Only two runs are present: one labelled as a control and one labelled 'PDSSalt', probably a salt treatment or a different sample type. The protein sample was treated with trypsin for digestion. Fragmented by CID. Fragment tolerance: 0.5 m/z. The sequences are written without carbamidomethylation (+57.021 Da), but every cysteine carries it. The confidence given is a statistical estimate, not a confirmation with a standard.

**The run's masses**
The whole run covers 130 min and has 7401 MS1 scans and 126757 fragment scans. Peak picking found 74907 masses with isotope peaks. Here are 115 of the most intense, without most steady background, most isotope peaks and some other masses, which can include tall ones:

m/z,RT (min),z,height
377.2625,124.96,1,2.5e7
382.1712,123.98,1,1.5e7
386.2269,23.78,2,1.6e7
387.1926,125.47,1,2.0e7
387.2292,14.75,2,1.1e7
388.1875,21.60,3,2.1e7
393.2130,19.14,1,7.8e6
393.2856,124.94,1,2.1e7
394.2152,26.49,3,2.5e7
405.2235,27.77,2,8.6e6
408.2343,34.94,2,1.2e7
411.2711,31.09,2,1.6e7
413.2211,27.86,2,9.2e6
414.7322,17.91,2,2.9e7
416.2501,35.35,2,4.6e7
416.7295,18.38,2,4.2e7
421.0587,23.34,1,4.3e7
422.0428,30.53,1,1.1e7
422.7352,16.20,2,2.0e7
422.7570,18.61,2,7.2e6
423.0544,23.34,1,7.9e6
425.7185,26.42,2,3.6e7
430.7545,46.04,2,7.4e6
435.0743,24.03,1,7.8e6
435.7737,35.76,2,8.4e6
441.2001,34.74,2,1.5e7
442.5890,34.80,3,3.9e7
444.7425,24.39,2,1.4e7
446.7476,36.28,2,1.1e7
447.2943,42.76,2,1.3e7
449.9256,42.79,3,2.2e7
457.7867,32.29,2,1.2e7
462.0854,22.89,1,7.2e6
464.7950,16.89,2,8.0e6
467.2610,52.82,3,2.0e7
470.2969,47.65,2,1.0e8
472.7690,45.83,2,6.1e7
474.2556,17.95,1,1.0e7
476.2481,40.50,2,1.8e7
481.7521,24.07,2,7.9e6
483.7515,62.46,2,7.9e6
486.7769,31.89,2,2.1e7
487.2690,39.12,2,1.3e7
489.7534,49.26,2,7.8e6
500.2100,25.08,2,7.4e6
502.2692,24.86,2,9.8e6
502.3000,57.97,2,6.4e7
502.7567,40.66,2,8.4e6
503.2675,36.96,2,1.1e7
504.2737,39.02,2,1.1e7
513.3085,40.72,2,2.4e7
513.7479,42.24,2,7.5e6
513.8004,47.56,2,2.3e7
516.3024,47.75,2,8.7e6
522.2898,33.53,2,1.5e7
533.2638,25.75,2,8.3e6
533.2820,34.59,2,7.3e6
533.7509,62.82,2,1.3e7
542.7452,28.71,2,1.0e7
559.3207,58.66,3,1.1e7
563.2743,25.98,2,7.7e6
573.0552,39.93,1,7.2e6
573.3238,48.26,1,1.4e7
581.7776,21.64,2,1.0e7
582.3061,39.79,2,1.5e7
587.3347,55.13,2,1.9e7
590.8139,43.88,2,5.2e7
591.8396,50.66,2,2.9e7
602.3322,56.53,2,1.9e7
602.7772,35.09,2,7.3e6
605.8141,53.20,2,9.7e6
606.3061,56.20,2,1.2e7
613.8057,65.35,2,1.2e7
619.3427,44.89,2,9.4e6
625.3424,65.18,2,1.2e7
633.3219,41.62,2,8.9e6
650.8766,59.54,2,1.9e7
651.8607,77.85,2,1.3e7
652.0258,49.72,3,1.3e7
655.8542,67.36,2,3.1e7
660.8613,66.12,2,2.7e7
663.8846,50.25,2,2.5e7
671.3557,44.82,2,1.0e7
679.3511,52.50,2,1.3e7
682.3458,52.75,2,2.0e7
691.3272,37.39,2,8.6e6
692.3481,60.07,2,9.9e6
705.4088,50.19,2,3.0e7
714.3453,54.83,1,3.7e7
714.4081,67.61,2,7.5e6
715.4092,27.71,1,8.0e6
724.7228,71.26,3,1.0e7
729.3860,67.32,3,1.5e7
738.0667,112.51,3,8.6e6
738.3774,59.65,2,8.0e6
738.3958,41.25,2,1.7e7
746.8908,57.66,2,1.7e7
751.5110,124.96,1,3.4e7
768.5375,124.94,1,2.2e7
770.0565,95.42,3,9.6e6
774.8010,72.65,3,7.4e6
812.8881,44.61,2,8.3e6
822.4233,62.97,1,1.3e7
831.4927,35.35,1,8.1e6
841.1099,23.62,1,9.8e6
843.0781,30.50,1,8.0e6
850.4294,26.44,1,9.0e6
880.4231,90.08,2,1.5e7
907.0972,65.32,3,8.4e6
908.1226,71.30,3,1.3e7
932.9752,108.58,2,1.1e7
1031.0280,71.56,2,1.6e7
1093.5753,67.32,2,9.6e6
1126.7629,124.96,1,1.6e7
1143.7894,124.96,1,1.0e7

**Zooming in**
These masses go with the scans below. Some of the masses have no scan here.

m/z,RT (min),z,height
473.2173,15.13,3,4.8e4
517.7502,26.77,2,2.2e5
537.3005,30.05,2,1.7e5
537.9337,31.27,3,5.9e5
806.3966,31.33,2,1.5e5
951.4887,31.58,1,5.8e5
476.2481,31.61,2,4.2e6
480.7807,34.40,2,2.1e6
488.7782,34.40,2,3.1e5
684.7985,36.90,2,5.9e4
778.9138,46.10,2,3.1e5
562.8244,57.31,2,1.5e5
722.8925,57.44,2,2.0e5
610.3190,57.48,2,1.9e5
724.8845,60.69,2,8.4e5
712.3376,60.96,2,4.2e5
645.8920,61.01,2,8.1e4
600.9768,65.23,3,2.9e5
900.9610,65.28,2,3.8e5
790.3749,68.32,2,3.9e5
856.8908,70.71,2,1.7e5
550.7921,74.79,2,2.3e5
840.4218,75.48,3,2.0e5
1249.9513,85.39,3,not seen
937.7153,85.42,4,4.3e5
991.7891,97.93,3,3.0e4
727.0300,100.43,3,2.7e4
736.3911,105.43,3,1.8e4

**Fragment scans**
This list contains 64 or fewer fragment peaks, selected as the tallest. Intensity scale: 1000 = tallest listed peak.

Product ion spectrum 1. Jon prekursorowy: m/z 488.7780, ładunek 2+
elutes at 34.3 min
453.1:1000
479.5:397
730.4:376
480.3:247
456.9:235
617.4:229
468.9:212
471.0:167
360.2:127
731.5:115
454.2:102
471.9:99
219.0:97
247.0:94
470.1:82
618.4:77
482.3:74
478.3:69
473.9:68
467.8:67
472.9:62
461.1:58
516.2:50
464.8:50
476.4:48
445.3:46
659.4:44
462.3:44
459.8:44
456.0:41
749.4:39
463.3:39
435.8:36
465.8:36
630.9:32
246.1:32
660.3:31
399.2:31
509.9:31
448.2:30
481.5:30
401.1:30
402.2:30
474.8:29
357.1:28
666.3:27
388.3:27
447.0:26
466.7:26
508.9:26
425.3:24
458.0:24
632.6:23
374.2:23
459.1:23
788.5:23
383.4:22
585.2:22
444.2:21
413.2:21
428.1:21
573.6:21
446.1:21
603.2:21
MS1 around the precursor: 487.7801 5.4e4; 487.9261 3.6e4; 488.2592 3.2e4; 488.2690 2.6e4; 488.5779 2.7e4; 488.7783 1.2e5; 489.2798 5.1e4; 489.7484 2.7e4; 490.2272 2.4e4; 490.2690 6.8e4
Matches:
  M[+15.9949]VITAAGAVK | very strong
Peak labels: a2+ = 219.0 | y2+ = 246.1 | b2+ = 247.0 | b3+ = 360.2 | y4+ = 374.2 | y5+ = 445.3 | b4+ = 461.1 | precursor-H2O++ = 479.5 | y6+ = 516.2 | b6+ = 603.2 | y7+ = 617.4 | y7+ iso1 = 618.4 | y8+ = 730.4

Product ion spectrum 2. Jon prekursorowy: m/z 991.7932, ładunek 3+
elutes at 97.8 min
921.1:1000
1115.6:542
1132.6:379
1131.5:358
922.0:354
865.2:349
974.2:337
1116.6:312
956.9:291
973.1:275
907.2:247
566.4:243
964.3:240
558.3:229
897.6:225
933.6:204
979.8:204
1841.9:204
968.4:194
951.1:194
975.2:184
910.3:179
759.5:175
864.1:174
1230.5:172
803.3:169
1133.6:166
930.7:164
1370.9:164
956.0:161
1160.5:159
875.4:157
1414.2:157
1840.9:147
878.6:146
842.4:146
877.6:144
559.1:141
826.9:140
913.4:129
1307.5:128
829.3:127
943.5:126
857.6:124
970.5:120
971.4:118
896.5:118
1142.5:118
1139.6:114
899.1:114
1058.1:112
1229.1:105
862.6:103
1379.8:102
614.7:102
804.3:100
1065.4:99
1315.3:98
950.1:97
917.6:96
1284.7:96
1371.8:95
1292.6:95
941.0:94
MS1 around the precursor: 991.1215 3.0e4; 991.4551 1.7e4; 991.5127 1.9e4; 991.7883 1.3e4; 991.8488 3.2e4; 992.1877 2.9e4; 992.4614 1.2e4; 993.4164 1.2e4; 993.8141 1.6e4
Matches:
  YRWTHLGSHFEILSDECTYNVMSK | strong
Peak labels: y9++ = 566.4 | y7+ = 842.4 | b6+ = 857.6 | b7-H2O+ = 896.5 | y19++ = 1115.6 | y9+ = 1131.5 | b22++ = 1370.9 | b23++ = 1414.2

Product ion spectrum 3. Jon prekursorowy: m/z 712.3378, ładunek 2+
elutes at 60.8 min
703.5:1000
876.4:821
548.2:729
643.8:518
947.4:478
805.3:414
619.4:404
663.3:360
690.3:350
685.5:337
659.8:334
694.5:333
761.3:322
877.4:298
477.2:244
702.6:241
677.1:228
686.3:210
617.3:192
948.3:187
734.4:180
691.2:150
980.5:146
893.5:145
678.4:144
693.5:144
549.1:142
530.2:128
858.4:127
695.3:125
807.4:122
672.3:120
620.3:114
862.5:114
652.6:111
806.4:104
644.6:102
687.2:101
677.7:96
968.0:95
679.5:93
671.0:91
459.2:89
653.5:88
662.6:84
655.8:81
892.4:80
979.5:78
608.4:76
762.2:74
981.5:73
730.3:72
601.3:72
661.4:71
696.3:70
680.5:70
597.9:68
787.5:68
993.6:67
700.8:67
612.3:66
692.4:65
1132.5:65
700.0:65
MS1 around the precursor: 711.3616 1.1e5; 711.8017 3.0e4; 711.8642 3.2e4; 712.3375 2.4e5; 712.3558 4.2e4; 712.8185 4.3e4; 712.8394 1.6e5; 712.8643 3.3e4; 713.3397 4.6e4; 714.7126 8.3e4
Matches:
  FTAEDVAAAAGGATAT | strong
Peak labels: y6+ = 477.2 | y7-H2O+ = 530.2 | y7+ = 548.2 | y7+ iso1 = 549.1 | y8-H2O+ = 601.3 | y8+ = 619.4 | y8+ iso1 = 620.3 | b6+ = 663.3 | y9-H2O+ = 672.3 | y9+ = 690.3 | y9+ iso1 = 691.2 | precursor-H2O++ = 703.5 | b7+ = 734.4 | y10+ = 761.3 | y10+ iso1 = 762.2 | b8+ = 805.3 | b8+ iso1 = 806.4 | b9-H2O+ = 858.4 | b9+ = 876.4 | b9+ iso1 = 877.4 | b10+ = 947.4 | b10+ iso1 = 948.3 | b13+ = 1132.5

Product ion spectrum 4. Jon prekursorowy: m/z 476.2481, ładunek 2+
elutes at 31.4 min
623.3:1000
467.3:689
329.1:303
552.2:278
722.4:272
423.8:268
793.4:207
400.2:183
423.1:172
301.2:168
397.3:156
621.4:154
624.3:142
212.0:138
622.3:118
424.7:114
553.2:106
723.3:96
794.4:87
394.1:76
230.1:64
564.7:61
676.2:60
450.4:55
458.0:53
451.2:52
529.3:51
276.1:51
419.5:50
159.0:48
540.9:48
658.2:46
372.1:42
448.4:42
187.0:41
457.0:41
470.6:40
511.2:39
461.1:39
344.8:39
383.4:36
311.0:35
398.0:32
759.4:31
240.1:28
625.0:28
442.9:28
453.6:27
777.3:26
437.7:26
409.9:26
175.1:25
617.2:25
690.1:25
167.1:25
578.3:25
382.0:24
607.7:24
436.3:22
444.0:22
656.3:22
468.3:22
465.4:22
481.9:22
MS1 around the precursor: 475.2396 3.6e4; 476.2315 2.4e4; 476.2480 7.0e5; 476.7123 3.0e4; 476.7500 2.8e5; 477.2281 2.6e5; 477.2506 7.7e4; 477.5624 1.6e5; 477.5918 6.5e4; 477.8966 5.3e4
Matches:
  ASAVAEFTR | very strong
Peak labels: b2+ = 159.0 | y1+ = 175.1 | b3-H2O+ = 212.0 | b3+ = 230.1 | y2+ = 276.1 | a4+ = 301.2 | b4+ = 329.1 | a5+ = 372.1 | y7++ = 397.3 | b5+ = 400.2 | y3+ = 423.1 | precursor-H2O++ = 467.3 | b6-H2O+ = 511.2 | b6+ = 529.3 | y4+ = 552.2 | y4+ iso1 = 553.2 | y5+ = 623.3 | y5+ iso1 = 624.3 | b7-H2O+ = 658.2 | b7+ = 676.2 | y6+ = 722.4 | y6+ iso1 = 723.3 | b8-H2O+ = 759.4 | b8+ = 777.3 | y7+ = 793.4 | y7+ iso1 = 794.4

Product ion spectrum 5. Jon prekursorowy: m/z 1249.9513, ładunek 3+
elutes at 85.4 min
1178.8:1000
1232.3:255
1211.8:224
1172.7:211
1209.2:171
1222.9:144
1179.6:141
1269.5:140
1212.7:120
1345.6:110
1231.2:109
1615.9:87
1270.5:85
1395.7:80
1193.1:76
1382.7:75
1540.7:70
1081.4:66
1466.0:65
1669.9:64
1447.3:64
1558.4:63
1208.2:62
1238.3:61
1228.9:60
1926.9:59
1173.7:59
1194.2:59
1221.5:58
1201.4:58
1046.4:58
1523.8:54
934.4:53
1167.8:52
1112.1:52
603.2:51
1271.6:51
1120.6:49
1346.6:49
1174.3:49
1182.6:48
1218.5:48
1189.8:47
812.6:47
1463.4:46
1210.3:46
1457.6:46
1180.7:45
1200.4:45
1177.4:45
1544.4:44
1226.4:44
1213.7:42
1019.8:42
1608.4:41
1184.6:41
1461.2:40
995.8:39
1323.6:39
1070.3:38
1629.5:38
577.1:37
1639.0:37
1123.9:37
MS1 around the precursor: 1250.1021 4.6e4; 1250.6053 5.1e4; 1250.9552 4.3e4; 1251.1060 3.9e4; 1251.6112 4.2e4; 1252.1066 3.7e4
Matches:
  DVPCETDQLSHVYTLIIRPDATYSILIDNEEK | strong
Peak labels: y30-H2O+++ = 1172.7 | b20++ = 1177.4 | y30+++ = 1178.8 | y31+++ = 1211.8 | y23++ = 1345.6 | y12+ = 1395.7 | y26++ = 1523.8 | y28++ = 1639.0

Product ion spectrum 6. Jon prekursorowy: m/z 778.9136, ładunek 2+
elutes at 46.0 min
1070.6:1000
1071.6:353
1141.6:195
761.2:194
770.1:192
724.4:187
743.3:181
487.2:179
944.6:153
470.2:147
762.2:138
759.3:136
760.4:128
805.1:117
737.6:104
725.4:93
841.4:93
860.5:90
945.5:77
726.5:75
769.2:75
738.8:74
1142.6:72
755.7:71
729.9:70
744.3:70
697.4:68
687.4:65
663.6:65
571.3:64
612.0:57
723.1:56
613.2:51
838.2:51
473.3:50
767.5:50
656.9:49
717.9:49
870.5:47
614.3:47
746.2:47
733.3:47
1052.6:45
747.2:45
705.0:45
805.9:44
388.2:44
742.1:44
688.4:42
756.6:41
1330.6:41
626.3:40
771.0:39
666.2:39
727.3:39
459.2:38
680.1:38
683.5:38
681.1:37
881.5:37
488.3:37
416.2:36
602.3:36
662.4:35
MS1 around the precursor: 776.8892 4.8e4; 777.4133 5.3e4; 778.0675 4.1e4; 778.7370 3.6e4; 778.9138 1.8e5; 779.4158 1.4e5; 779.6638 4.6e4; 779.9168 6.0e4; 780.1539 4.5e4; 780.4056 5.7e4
Matches:
  MGNIAPLTGTQGQIR | strong
Peak labels: a4+ = 388.2 | a5+ = 459.2 | b5-NH3+ = 470.2 | y4+ = 473.3 | b5+ = 487.2 | b5+ iso1 = 488.3 | b7+ = 697.4 | y7+ = 759.3 | precursor-H2O++ = 770.1 | y8+ = 860.5 | y10-H2O+ = 1052.6 | y10+ = 1070.6 | y10+ iso1 = 1071.6 | y11+ or b12+ = 1141.6

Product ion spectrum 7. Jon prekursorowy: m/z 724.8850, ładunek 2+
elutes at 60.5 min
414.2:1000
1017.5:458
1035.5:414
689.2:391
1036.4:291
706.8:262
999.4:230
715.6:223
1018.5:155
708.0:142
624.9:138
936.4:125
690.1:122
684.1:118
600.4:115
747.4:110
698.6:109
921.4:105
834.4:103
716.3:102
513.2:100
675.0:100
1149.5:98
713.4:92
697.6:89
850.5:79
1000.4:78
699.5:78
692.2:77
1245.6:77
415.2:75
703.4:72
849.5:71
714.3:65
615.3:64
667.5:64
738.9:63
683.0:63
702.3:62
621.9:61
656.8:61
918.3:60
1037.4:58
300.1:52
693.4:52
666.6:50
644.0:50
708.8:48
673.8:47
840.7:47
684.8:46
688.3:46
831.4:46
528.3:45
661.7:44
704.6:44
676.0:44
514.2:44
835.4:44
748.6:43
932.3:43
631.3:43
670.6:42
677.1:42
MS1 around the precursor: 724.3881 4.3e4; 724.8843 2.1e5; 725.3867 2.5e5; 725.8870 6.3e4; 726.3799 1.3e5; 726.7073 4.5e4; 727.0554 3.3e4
Matches:
  AEVLDSSFSVPIGK | very strong
Peak labels: y4+ = 414.2 | y4+ iso1 = 415.2 | y5+ = 513.2 | y5+ iso1 = 514.2 | b5+ = 528.3 | y6+ = 600.4 | b6+ = 615.3 | y12++ = 624.9 | y13++ = 689.2 | b7+ = 702.3 | precursor-H2O++ = 715.6 | y7+ = 747.4 | y7+ iso1 = 748.6 | b8-H2O+ = 831.4 | y8+ = 834.4 | y8+ iso1 = 835.4 | b8+ = 849.5 | b9-H2O+ = 918.3 | y9+ = 921.4 | b9+ = 936.4 | b10-H2O+ = 1017.5 | b10+ = 1035.5 | y10+ = 1036.4 | y10+ iso1 = 1037.4 | y11+ = 1149.5 | b12+ = 1245.6

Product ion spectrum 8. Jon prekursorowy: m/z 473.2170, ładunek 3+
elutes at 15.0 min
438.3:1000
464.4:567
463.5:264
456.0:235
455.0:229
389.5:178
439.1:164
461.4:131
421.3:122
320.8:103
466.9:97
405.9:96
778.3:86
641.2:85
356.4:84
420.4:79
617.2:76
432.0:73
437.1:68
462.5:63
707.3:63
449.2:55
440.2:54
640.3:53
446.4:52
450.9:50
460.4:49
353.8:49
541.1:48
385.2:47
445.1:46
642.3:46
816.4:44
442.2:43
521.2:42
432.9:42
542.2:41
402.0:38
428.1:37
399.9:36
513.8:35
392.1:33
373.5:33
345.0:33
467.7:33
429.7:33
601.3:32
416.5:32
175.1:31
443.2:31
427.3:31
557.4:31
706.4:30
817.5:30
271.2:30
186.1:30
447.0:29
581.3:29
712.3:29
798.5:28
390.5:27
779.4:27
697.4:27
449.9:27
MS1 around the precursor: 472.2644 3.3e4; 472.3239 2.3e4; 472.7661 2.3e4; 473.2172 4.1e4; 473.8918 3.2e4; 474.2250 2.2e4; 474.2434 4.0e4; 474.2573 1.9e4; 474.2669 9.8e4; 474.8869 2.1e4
Matches:
  HMTNGVAGEESSAK | very strong
Peak labels: b6++ = 320.8 | b7++ = 356.4 | y8++ = 389.5 | y5+ = 521.2 | b5+ = 541.1 | b6+ = 640.3 | y13++ = 641.2 | y7+ = 707.3 | y8+ = 778.3 | y8+ iso1 = 779.4

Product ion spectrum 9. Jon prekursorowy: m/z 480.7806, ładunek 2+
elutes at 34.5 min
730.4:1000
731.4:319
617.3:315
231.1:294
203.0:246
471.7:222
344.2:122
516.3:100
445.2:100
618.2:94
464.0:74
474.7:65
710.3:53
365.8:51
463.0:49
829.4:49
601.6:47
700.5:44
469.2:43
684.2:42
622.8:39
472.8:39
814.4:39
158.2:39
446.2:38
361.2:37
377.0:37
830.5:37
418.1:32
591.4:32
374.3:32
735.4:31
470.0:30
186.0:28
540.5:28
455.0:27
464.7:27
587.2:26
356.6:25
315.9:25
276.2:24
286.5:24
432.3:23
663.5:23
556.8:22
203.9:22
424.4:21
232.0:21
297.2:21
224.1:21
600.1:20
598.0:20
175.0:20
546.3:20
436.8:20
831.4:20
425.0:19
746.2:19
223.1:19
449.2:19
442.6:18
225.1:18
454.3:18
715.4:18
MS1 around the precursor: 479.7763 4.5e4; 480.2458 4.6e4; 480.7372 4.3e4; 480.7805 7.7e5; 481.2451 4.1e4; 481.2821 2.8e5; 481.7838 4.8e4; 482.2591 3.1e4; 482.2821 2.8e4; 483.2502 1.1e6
Against scan 1, this peptide measures about 15.99 Da lighter. Shared peaks include that scan's y4+, y7+ and y8+. Moved by the same mass: that scan's b2+ to 231.1, b3+ to 344.2, b6+ to 587.2.
Matches:
  MVITAAGAVK | very strong
Peak labels: a2+ = 203.0 | b2+ = 231.1 | b3+ = 344.2 | y4+ = 374.3 | b4+ or y5+ = 445.2 | precursor-H2O++ = 471.7 | y6+ or b5+ = 516.3 | b6+ = 587.2 | y7+ = 617.3 | y7+ iso1 = 618.2 | b8+ = 715.4 | y8+ = 730.4 | y8+ iso1 = 731.4 | b9+ = 814.4 | y9+ = 829.4

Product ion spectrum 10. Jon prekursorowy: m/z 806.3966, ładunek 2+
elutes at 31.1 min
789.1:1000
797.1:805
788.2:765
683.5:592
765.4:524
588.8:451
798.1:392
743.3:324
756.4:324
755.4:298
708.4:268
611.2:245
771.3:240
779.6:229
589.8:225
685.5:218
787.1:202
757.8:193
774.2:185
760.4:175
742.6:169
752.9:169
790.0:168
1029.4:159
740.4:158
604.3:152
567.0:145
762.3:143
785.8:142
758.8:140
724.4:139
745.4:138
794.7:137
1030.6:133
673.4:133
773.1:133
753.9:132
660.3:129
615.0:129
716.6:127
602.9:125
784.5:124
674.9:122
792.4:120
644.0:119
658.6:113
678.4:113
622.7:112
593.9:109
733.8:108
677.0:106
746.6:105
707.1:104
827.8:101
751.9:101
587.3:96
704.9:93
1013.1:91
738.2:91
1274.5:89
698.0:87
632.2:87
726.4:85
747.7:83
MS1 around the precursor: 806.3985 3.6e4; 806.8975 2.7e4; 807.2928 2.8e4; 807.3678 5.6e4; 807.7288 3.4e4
Matches:
  ELLNISSNHHEYR | strong
Peak labels: y4+ = 604.3 | y11++ = 685.5 | y5-NH3+ = 724.4 | b7-NH3+ = 740.4 | precursor-H2O++ = 797.1 | y8+ = 1029.4 | y8+ iso1 = 1030.6 | b11+ = 1274.5

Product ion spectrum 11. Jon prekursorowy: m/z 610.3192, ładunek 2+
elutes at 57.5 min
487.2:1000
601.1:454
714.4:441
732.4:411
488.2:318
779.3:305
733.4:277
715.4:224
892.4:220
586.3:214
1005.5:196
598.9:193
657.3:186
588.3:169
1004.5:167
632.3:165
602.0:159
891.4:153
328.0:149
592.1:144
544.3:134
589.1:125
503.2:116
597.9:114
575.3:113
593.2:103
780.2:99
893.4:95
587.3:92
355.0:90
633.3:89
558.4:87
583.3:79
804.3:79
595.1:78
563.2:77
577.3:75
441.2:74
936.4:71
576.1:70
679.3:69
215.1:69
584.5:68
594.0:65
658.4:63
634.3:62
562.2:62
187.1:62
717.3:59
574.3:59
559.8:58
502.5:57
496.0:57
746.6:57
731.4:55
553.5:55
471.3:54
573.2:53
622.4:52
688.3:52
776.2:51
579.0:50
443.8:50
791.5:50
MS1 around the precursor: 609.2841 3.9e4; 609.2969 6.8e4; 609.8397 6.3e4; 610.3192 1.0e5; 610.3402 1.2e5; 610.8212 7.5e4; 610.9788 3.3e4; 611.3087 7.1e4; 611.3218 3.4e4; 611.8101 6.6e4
Matches:
  LDVLFEDAAAR | very strong
Peak labels: b3+ = 328.0 | b4+ = 441.2 | y9-H2O++ = 487.2 | y5+ = 503.2 | b5+ = 588.3 | precursor-H2O++ = 601.1 | y6+ = 632.3 | y6+ iso1 = 633.3 | b6+ = 717.3 | y7+ = 779.3 | y7+ iso1 = 780.2 | a7+ = 804.3 | y8+ = 892.4 | y8+ iso1 = 893.4

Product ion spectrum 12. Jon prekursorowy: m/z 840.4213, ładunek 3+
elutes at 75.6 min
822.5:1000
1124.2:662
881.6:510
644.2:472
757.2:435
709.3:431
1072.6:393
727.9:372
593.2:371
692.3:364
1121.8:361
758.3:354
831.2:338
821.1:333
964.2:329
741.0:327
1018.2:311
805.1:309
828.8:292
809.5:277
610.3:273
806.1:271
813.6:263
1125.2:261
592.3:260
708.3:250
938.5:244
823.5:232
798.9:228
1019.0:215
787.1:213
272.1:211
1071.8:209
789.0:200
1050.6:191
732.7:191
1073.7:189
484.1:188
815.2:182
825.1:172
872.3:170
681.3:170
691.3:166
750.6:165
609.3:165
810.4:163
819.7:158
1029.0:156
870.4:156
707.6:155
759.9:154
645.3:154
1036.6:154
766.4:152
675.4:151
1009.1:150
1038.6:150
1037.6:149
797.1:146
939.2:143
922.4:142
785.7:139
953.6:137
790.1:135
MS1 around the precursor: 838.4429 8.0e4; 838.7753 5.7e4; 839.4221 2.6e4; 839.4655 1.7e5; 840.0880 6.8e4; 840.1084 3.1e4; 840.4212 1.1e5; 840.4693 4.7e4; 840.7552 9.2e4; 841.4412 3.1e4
Matches:
  YLVSEGCIKPLCDLLLCPDPR selected as M+1 | very strong
Peak labels: y2+ = 272.1 | y4+ = 484.1 | b5+ = 592.3 | y5+ = 644.2 | y5+ iso1 = 645.3 | y6+ = 757.2 | y13++ = 798.9 | b14++ = 825.1 | y7+ = 870.4 | b15++ = 881.6 | b8+ = 922.4 | b16++ = 938.5 | y16++ = 964.2 | b17-H2O++ = 1009.1 | b17++ = 1018.2 | y17++ = 1029.0 | b9+ = 1050.6 | y19++ = 1121.8 | b19++ = 1124.2

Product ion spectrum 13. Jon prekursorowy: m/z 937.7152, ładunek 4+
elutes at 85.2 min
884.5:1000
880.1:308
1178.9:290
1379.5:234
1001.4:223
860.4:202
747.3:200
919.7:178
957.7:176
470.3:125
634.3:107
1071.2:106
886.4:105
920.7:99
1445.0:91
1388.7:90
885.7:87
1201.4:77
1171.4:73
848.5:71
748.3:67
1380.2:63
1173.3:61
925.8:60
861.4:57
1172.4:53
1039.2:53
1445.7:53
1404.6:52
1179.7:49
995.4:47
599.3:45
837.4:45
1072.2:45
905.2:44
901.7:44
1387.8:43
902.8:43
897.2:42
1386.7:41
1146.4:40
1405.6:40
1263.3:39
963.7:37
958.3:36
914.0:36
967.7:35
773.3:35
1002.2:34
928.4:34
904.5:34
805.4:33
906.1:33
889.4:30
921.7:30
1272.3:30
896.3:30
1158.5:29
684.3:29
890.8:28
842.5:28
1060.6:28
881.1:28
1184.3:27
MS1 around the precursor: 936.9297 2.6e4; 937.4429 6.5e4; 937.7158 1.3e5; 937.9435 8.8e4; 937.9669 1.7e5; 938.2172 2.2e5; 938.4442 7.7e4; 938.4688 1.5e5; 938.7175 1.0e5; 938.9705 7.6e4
Matches:
  DVPCETDQLSHVYTLIIRPDATYSILIDNEEK | strong
Peak labels: y5+ = 634.3 | b6-H2O+ = 684.3 | y6+ = 747.3 | y6+ iso1 = 748.3 | y7+ = 860.4 | y7+ iso1 = 861.4 | b15++ = 880.1 | b25-H2O+++ = 957.7 | b26+++ = 1001.4 | y9+ = 1060.6 | b18++ = 1071.2 | y30+++ = 1178.9 | y20++ = 1184.3 | b22++ = 1263.3 | b24-H2O++ or b24-NH3++ = 1379.5 | b25++ = 1445.0

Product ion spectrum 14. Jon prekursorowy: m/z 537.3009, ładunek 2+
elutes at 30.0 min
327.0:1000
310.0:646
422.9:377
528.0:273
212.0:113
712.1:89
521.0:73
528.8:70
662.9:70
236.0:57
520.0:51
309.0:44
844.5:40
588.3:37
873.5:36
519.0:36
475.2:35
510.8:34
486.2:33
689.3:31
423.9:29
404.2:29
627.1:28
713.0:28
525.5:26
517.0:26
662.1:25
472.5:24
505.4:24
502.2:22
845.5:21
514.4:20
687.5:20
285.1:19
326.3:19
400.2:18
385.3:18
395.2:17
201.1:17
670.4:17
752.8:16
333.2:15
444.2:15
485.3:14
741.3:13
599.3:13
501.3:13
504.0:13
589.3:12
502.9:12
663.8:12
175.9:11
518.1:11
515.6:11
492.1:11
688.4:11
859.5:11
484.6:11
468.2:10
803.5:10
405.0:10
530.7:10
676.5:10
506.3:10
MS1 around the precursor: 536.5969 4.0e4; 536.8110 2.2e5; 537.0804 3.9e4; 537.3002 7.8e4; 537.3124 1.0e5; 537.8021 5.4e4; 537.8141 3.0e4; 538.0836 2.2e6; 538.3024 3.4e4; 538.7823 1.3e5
Matches:
  VTGEVLAASAR | strong
Peak labels: y4+ = 404.2 | y4+ iso1 = 405.0 | y5+ = 475.2 | b5+ = 486.2 | precursor-H2O++ = 528.0 | y6+ = 588.3 | y6+ iso1 = 589.3 | y9+ = 873.5

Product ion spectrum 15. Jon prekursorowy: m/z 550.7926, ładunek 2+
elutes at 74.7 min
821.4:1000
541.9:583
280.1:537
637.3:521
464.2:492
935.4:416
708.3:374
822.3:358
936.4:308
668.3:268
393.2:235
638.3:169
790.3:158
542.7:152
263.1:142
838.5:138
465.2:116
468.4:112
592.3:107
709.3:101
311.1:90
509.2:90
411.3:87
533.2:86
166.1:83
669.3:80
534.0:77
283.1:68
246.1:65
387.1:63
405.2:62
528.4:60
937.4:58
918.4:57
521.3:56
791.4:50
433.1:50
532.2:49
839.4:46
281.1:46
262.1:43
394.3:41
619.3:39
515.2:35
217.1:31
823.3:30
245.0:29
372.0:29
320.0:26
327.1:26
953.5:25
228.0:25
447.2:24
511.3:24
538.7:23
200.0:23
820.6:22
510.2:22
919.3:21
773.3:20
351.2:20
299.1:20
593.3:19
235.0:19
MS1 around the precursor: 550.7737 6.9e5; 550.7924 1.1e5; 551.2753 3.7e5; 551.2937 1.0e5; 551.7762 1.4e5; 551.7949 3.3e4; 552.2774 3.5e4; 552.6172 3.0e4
Matches:
  FDGIFGLGFK | very strong
Peak labels: b2-H2O+ = 245.0 | b2+ = 263.1 | b3+ = 320.0 | y3+ = 351.2 | a4+ = 405.2 | b4+ = 433.1 | y4-NH3+ = 447.2 | y4+ = 464.2 | y4+ iso1 = 465.2 | y9-H2O++ = 468.4 | y5+ = 521.3 | precursor-H2O++ = 541.9 | b6-H2O+ = 619.3 | b6+ = 637.3 | b6+ iso1 = 638.3 | y6+ = 668.3 | y6+ iso1 = 669.3 | y8-NH3+ = 821.4 | y8-NH3+ iso1 = 822.3 | y8+ = 838.5 | y8+ iso1 = 839.4 | y9+ = 953.5

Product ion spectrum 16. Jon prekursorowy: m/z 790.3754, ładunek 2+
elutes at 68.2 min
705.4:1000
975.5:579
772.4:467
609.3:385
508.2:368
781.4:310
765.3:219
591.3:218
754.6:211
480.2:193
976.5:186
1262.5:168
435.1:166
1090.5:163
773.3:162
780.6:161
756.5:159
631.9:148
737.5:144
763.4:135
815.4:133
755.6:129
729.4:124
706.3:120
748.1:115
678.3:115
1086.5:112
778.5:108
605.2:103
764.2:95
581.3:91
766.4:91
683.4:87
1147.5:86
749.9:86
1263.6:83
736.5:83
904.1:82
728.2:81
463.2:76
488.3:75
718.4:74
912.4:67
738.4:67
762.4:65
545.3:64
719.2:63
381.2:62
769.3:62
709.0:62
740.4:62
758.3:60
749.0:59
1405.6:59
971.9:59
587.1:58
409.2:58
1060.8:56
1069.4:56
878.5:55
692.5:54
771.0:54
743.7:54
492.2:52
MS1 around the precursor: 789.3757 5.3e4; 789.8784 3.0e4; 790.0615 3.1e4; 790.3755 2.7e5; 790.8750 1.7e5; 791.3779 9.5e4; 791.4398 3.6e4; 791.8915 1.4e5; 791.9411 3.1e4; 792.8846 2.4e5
Matches:
  GIFN[+0.9840]GDPLSCETLR | very strong
Peak labels: y8++ = 488.3 | b6-H2O+ = 587.1 | b6+ = 605.2 | y11++ = 631.9 | y5+ = 678.3 | y12++ = 705.4 | y6+ = 765.3 | y6+ iso1 = 766.4 | precursor-H2O++ = 781.4 | b8+ = 815.4 | y7+ = 878.5 | y8+ = 975.5 | y8+ iso1 = 976.5 | y9+ = 1090.5 | y10+ = 1147.5 | y11+ = 1262.5 | y11+ iso1 = 1263.6 | b13+ = 1405.6

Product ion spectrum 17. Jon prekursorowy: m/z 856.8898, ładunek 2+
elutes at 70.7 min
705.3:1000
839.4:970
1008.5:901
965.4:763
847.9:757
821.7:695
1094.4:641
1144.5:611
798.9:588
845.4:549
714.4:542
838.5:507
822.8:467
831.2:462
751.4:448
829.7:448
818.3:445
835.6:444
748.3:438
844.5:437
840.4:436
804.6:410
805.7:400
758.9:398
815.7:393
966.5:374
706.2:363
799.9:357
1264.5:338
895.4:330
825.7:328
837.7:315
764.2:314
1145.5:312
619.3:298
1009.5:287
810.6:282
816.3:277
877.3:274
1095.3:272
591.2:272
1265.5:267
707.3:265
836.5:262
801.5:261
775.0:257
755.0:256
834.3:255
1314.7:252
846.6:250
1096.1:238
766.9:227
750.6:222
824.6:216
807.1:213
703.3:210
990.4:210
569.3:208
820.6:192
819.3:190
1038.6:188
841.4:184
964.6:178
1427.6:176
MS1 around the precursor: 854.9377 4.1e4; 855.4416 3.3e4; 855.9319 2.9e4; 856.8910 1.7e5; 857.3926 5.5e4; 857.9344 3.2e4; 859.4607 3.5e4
Matches:
  DAVYGLEFINEDDGR | very strong
Peak labels: y5+ = 591.2 | b6+ = 619.3 | y6+ = 705.3 | y6+ iso1 = 706.2 | y12++ = 714.4 | b7+ = 748.3 | y7+ = 818.3 | y7+ iso1 = 819.3 | precursor-H2O++ = 847.9 | b8-H2O+ = 877.3 | b8+ = 895.4 | y8+ = 965.4 | y8+ iso1 = 966.5 | b9-H2O+ = 990.4 | b9+ = 1008.5 | b9+ iso1 = 1009.5 | y9+ = 1094.4 | y9+ iso1 = 1095.3 | y11+ = 1264.5 | y11+ iso1 = 1265.5 | y12+ = 1427.6

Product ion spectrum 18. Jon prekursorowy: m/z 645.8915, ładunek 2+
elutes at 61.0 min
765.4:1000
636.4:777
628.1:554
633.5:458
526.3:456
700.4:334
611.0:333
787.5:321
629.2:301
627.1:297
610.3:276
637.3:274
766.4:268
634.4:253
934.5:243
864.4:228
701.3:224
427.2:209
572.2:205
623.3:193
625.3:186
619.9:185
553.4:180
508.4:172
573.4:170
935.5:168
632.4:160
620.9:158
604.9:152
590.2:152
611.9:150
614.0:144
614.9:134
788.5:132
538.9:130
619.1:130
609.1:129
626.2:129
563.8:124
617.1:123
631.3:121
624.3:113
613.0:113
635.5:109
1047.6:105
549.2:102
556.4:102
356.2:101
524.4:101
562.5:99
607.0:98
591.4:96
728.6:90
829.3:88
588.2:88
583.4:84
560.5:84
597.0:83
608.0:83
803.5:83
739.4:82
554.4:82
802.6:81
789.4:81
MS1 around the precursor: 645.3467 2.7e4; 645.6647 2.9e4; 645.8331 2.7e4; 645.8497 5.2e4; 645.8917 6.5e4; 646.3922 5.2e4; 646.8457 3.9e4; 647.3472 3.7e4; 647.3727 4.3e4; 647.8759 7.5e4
Matches:
  TILVVPDPPLAR | strong
Peak labels: b4+ = 427.2 | b5-H2O+ = 508.4 | b5+ = 526.3 | y10++ = 538.9 | y5+ = 553.4 | y5+ iso1 = 554.4 | b6+ = 623.3 | precursor-H2O++ = 636.4 | y7+ = 765.4 | y7+ iso1 = 766.4 | y8+ = 864.4

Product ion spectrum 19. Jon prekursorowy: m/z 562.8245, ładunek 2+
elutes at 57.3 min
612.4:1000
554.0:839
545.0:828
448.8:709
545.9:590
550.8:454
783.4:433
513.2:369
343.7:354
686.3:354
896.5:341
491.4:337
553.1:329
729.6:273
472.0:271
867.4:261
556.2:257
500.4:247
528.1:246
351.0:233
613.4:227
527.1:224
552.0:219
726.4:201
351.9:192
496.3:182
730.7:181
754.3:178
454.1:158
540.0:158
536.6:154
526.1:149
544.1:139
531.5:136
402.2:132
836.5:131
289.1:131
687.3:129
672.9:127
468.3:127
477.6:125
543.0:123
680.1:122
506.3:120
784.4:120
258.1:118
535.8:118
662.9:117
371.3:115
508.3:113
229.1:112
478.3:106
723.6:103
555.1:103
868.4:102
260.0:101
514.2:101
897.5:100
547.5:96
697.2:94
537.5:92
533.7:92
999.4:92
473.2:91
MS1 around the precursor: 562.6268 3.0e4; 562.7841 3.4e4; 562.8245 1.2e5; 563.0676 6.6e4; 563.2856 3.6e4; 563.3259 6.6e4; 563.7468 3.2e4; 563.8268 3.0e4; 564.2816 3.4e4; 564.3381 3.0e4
Matches:
  IDLGNPLLNR | very strong
Peak labels: b2+ = 229.1 | y2+ = 289.1 | y3+ = 402.2 | y8++ = 448.8 | y9++ = 506.3 | b5+ = 513.2 | b5+ iso1 = 514.2 | precursor-H2O++ = 554.0 | y5+ = 612.4 | y5+ iso1 = 613.4 | y6+ = 726.4 | y7+ = 783.4 | y7+ iso1 = 784.4 | b8+ = 836.5 | y8+ = 896.5 | y8+ iso1 = 897.5

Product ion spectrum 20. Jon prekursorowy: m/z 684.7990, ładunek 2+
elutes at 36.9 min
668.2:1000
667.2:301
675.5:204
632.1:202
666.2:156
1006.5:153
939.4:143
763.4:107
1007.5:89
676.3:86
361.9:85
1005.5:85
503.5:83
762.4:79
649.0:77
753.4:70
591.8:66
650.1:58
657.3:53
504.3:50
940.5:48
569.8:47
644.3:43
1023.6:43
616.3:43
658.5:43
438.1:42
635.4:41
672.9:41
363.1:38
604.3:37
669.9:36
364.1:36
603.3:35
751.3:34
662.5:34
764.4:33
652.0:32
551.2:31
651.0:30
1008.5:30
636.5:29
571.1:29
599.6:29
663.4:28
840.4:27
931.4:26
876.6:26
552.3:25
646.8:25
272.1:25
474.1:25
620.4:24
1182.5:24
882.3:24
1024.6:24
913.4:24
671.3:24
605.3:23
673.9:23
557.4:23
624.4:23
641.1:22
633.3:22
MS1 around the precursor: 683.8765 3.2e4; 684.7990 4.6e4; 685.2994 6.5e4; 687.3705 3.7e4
Matches:
  GEDGAGESDLGFSK | very strong
Peak labels: y4+ = 438.1 | y5+ = 551.2 | b7+ = 616.3 | y6+ = 666.2 | y7+ = 753.4 | y8+ = 882.3 | b10-H2O+ = 913.4 | b10+ = 931.4 | y9+ = 939.4 | y9+ iso1 = 940.5 | y12+ = 1182.5

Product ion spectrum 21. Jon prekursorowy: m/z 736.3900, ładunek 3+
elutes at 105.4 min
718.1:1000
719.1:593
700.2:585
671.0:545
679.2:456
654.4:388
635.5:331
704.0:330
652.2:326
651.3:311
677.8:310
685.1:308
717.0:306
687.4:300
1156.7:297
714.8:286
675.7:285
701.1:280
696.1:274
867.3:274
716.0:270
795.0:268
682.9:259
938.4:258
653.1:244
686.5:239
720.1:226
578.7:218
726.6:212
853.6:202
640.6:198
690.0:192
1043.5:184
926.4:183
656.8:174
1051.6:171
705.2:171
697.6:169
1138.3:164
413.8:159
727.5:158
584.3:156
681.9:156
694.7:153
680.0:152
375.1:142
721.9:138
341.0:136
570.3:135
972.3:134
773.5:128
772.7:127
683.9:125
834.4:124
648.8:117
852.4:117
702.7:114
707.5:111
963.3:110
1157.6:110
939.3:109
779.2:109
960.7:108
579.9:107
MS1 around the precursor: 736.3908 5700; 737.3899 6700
Matches:
  LPLVFTSLGDILASEFEEAR | strong
Peak labels: y3+ = 375.1 | b12++ = 635.5 | y11++ = 640.6 | y5+ = 651.3 | b13++ = 671.0 | b15++ = 779.2 | b16++ = 852.4 | y7+ = 867.3 | y8+ = 938.4 | y8+ iso1 = 939.3 | b10+ = 1043.5 | y9+ = 1051.6 | b11+ = 1156.7 | b11+ iso1 = 1157.6

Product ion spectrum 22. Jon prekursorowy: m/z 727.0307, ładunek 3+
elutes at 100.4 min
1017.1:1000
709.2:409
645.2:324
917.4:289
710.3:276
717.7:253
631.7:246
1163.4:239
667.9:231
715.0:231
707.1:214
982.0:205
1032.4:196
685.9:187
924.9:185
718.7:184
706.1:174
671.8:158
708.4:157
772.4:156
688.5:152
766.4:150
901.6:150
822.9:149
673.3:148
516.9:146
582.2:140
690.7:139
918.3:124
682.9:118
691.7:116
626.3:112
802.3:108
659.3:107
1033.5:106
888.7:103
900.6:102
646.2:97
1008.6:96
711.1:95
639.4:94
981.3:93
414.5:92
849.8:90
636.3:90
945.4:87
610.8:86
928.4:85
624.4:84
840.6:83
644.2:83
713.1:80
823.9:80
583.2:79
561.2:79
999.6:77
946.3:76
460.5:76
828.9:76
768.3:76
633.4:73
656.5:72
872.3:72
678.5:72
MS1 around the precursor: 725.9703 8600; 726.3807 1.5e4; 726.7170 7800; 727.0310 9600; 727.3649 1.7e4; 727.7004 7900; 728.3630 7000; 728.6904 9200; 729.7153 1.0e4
Matches:
  VGFQQLVEMMVDNDIELAK | very strong
Peak labels: y4+ = 460.5 | b9++ = 516.9 | b10++ = 582.2 | b6+ = 673.3 | y6+ = 688.5 | b7+ = 772.4 | y7+ = 802.3 | b8+ = 901.6 | y8+ = 917.4 | y8+ iso1 = 918.3 | b16++ = 924.9 | b18++ = 1017.1 | b9+ = 1032.4 | b9+ iso1 = 1033.5 | b10+ = 1163.4

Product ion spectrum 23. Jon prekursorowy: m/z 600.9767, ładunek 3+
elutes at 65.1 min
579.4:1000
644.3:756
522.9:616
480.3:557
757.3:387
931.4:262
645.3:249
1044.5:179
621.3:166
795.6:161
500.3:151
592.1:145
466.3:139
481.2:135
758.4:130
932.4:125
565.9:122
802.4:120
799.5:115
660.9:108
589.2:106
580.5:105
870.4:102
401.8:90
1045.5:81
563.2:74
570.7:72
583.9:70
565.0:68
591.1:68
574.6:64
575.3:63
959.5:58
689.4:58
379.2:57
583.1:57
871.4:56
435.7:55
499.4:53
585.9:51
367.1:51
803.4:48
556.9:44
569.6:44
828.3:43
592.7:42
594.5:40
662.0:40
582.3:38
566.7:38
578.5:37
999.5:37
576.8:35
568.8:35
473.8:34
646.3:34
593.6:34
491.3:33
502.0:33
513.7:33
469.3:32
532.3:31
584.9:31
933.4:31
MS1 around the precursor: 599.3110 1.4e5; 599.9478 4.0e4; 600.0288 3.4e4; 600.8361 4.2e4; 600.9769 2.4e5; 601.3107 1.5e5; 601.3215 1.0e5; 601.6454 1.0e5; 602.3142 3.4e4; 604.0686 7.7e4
Matches:
  NPPPPEGIEIIYNYGK | very strong
Peak labels: y3+ = 367.1 | b8++ = 401.8 | b9++ = 466.3 | y4+ = 481.2 | y8++ = 500.3 | b10++ = 522.9 | y9++ = 556.9 | b11++ = 579.4 | y5+ = 644.3 | y5+ iso1 = 645.3 | b12++ = 660.9 | y6+ = 757.3 | y6+ iso1 = 758.4 | y14++ = 795.6 | b14++ = 799.5 | b8+ = 802.4 | b8+ iso1 = 803.4 | y7+ = 870.4 | y7+ iso1 = 871.4 | b9+ = 931.4 | b9+ iso1 = 932.4 | y8+ = 999.5 | b10+ = 1044.5 | b10+ iso1 = 1045.5

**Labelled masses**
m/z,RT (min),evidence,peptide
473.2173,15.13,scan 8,HMTNGVAGEESSAK
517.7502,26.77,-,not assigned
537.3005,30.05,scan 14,VTGEVLAASAR
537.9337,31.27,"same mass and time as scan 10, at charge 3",ELLNISSNHHEYR
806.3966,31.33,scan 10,ELLNISSNHHEYR
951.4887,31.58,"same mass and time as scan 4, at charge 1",ASAVAEFTR
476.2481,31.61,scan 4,ASAVAEFTR
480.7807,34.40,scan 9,MVITAAGAVK
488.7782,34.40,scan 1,M[+15.9949]VITAAGAVK
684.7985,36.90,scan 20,GEDGAGESDLGFSK
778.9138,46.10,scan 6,MGNIAPLTGTQGQIR
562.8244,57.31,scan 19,IDLGNPLLNR
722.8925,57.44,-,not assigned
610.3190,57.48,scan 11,LDVLFEDAAAR
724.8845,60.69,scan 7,AEVLDSSFSVPIGK
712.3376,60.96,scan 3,FTAEDVAAAAGGATAT
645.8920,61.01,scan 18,TILVVPDPPLAR
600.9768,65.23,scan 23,NPPPPEGIEIIYNYGK
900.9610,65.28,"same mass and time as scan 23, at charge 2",NPPPPEGIEIIYNYGK
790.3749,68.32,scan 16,GIFN[+0.9840]GDPLSCETLR
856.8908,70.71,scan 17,DAVYGLEFINEDDGR
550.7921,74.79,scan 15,FDGIFGLGFK
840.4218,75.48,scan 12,YLVSEGCIKPLCDLLLCPDPR selected as M+1
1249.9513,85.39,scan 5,DVPCETDQLSHVYTLIIRPDATYSILIDNEEK
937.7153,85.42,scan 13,DVPCETDQLSHVYTLIIRPDATYSILIDNEEK
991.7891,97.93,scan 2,YRWTHLGSHFEILSDECTYNVMSK
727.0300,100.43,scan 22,VGFQQLVEMMVDNDIELAK
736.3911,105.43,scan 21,LPLVFTSLGDILASEFEEAR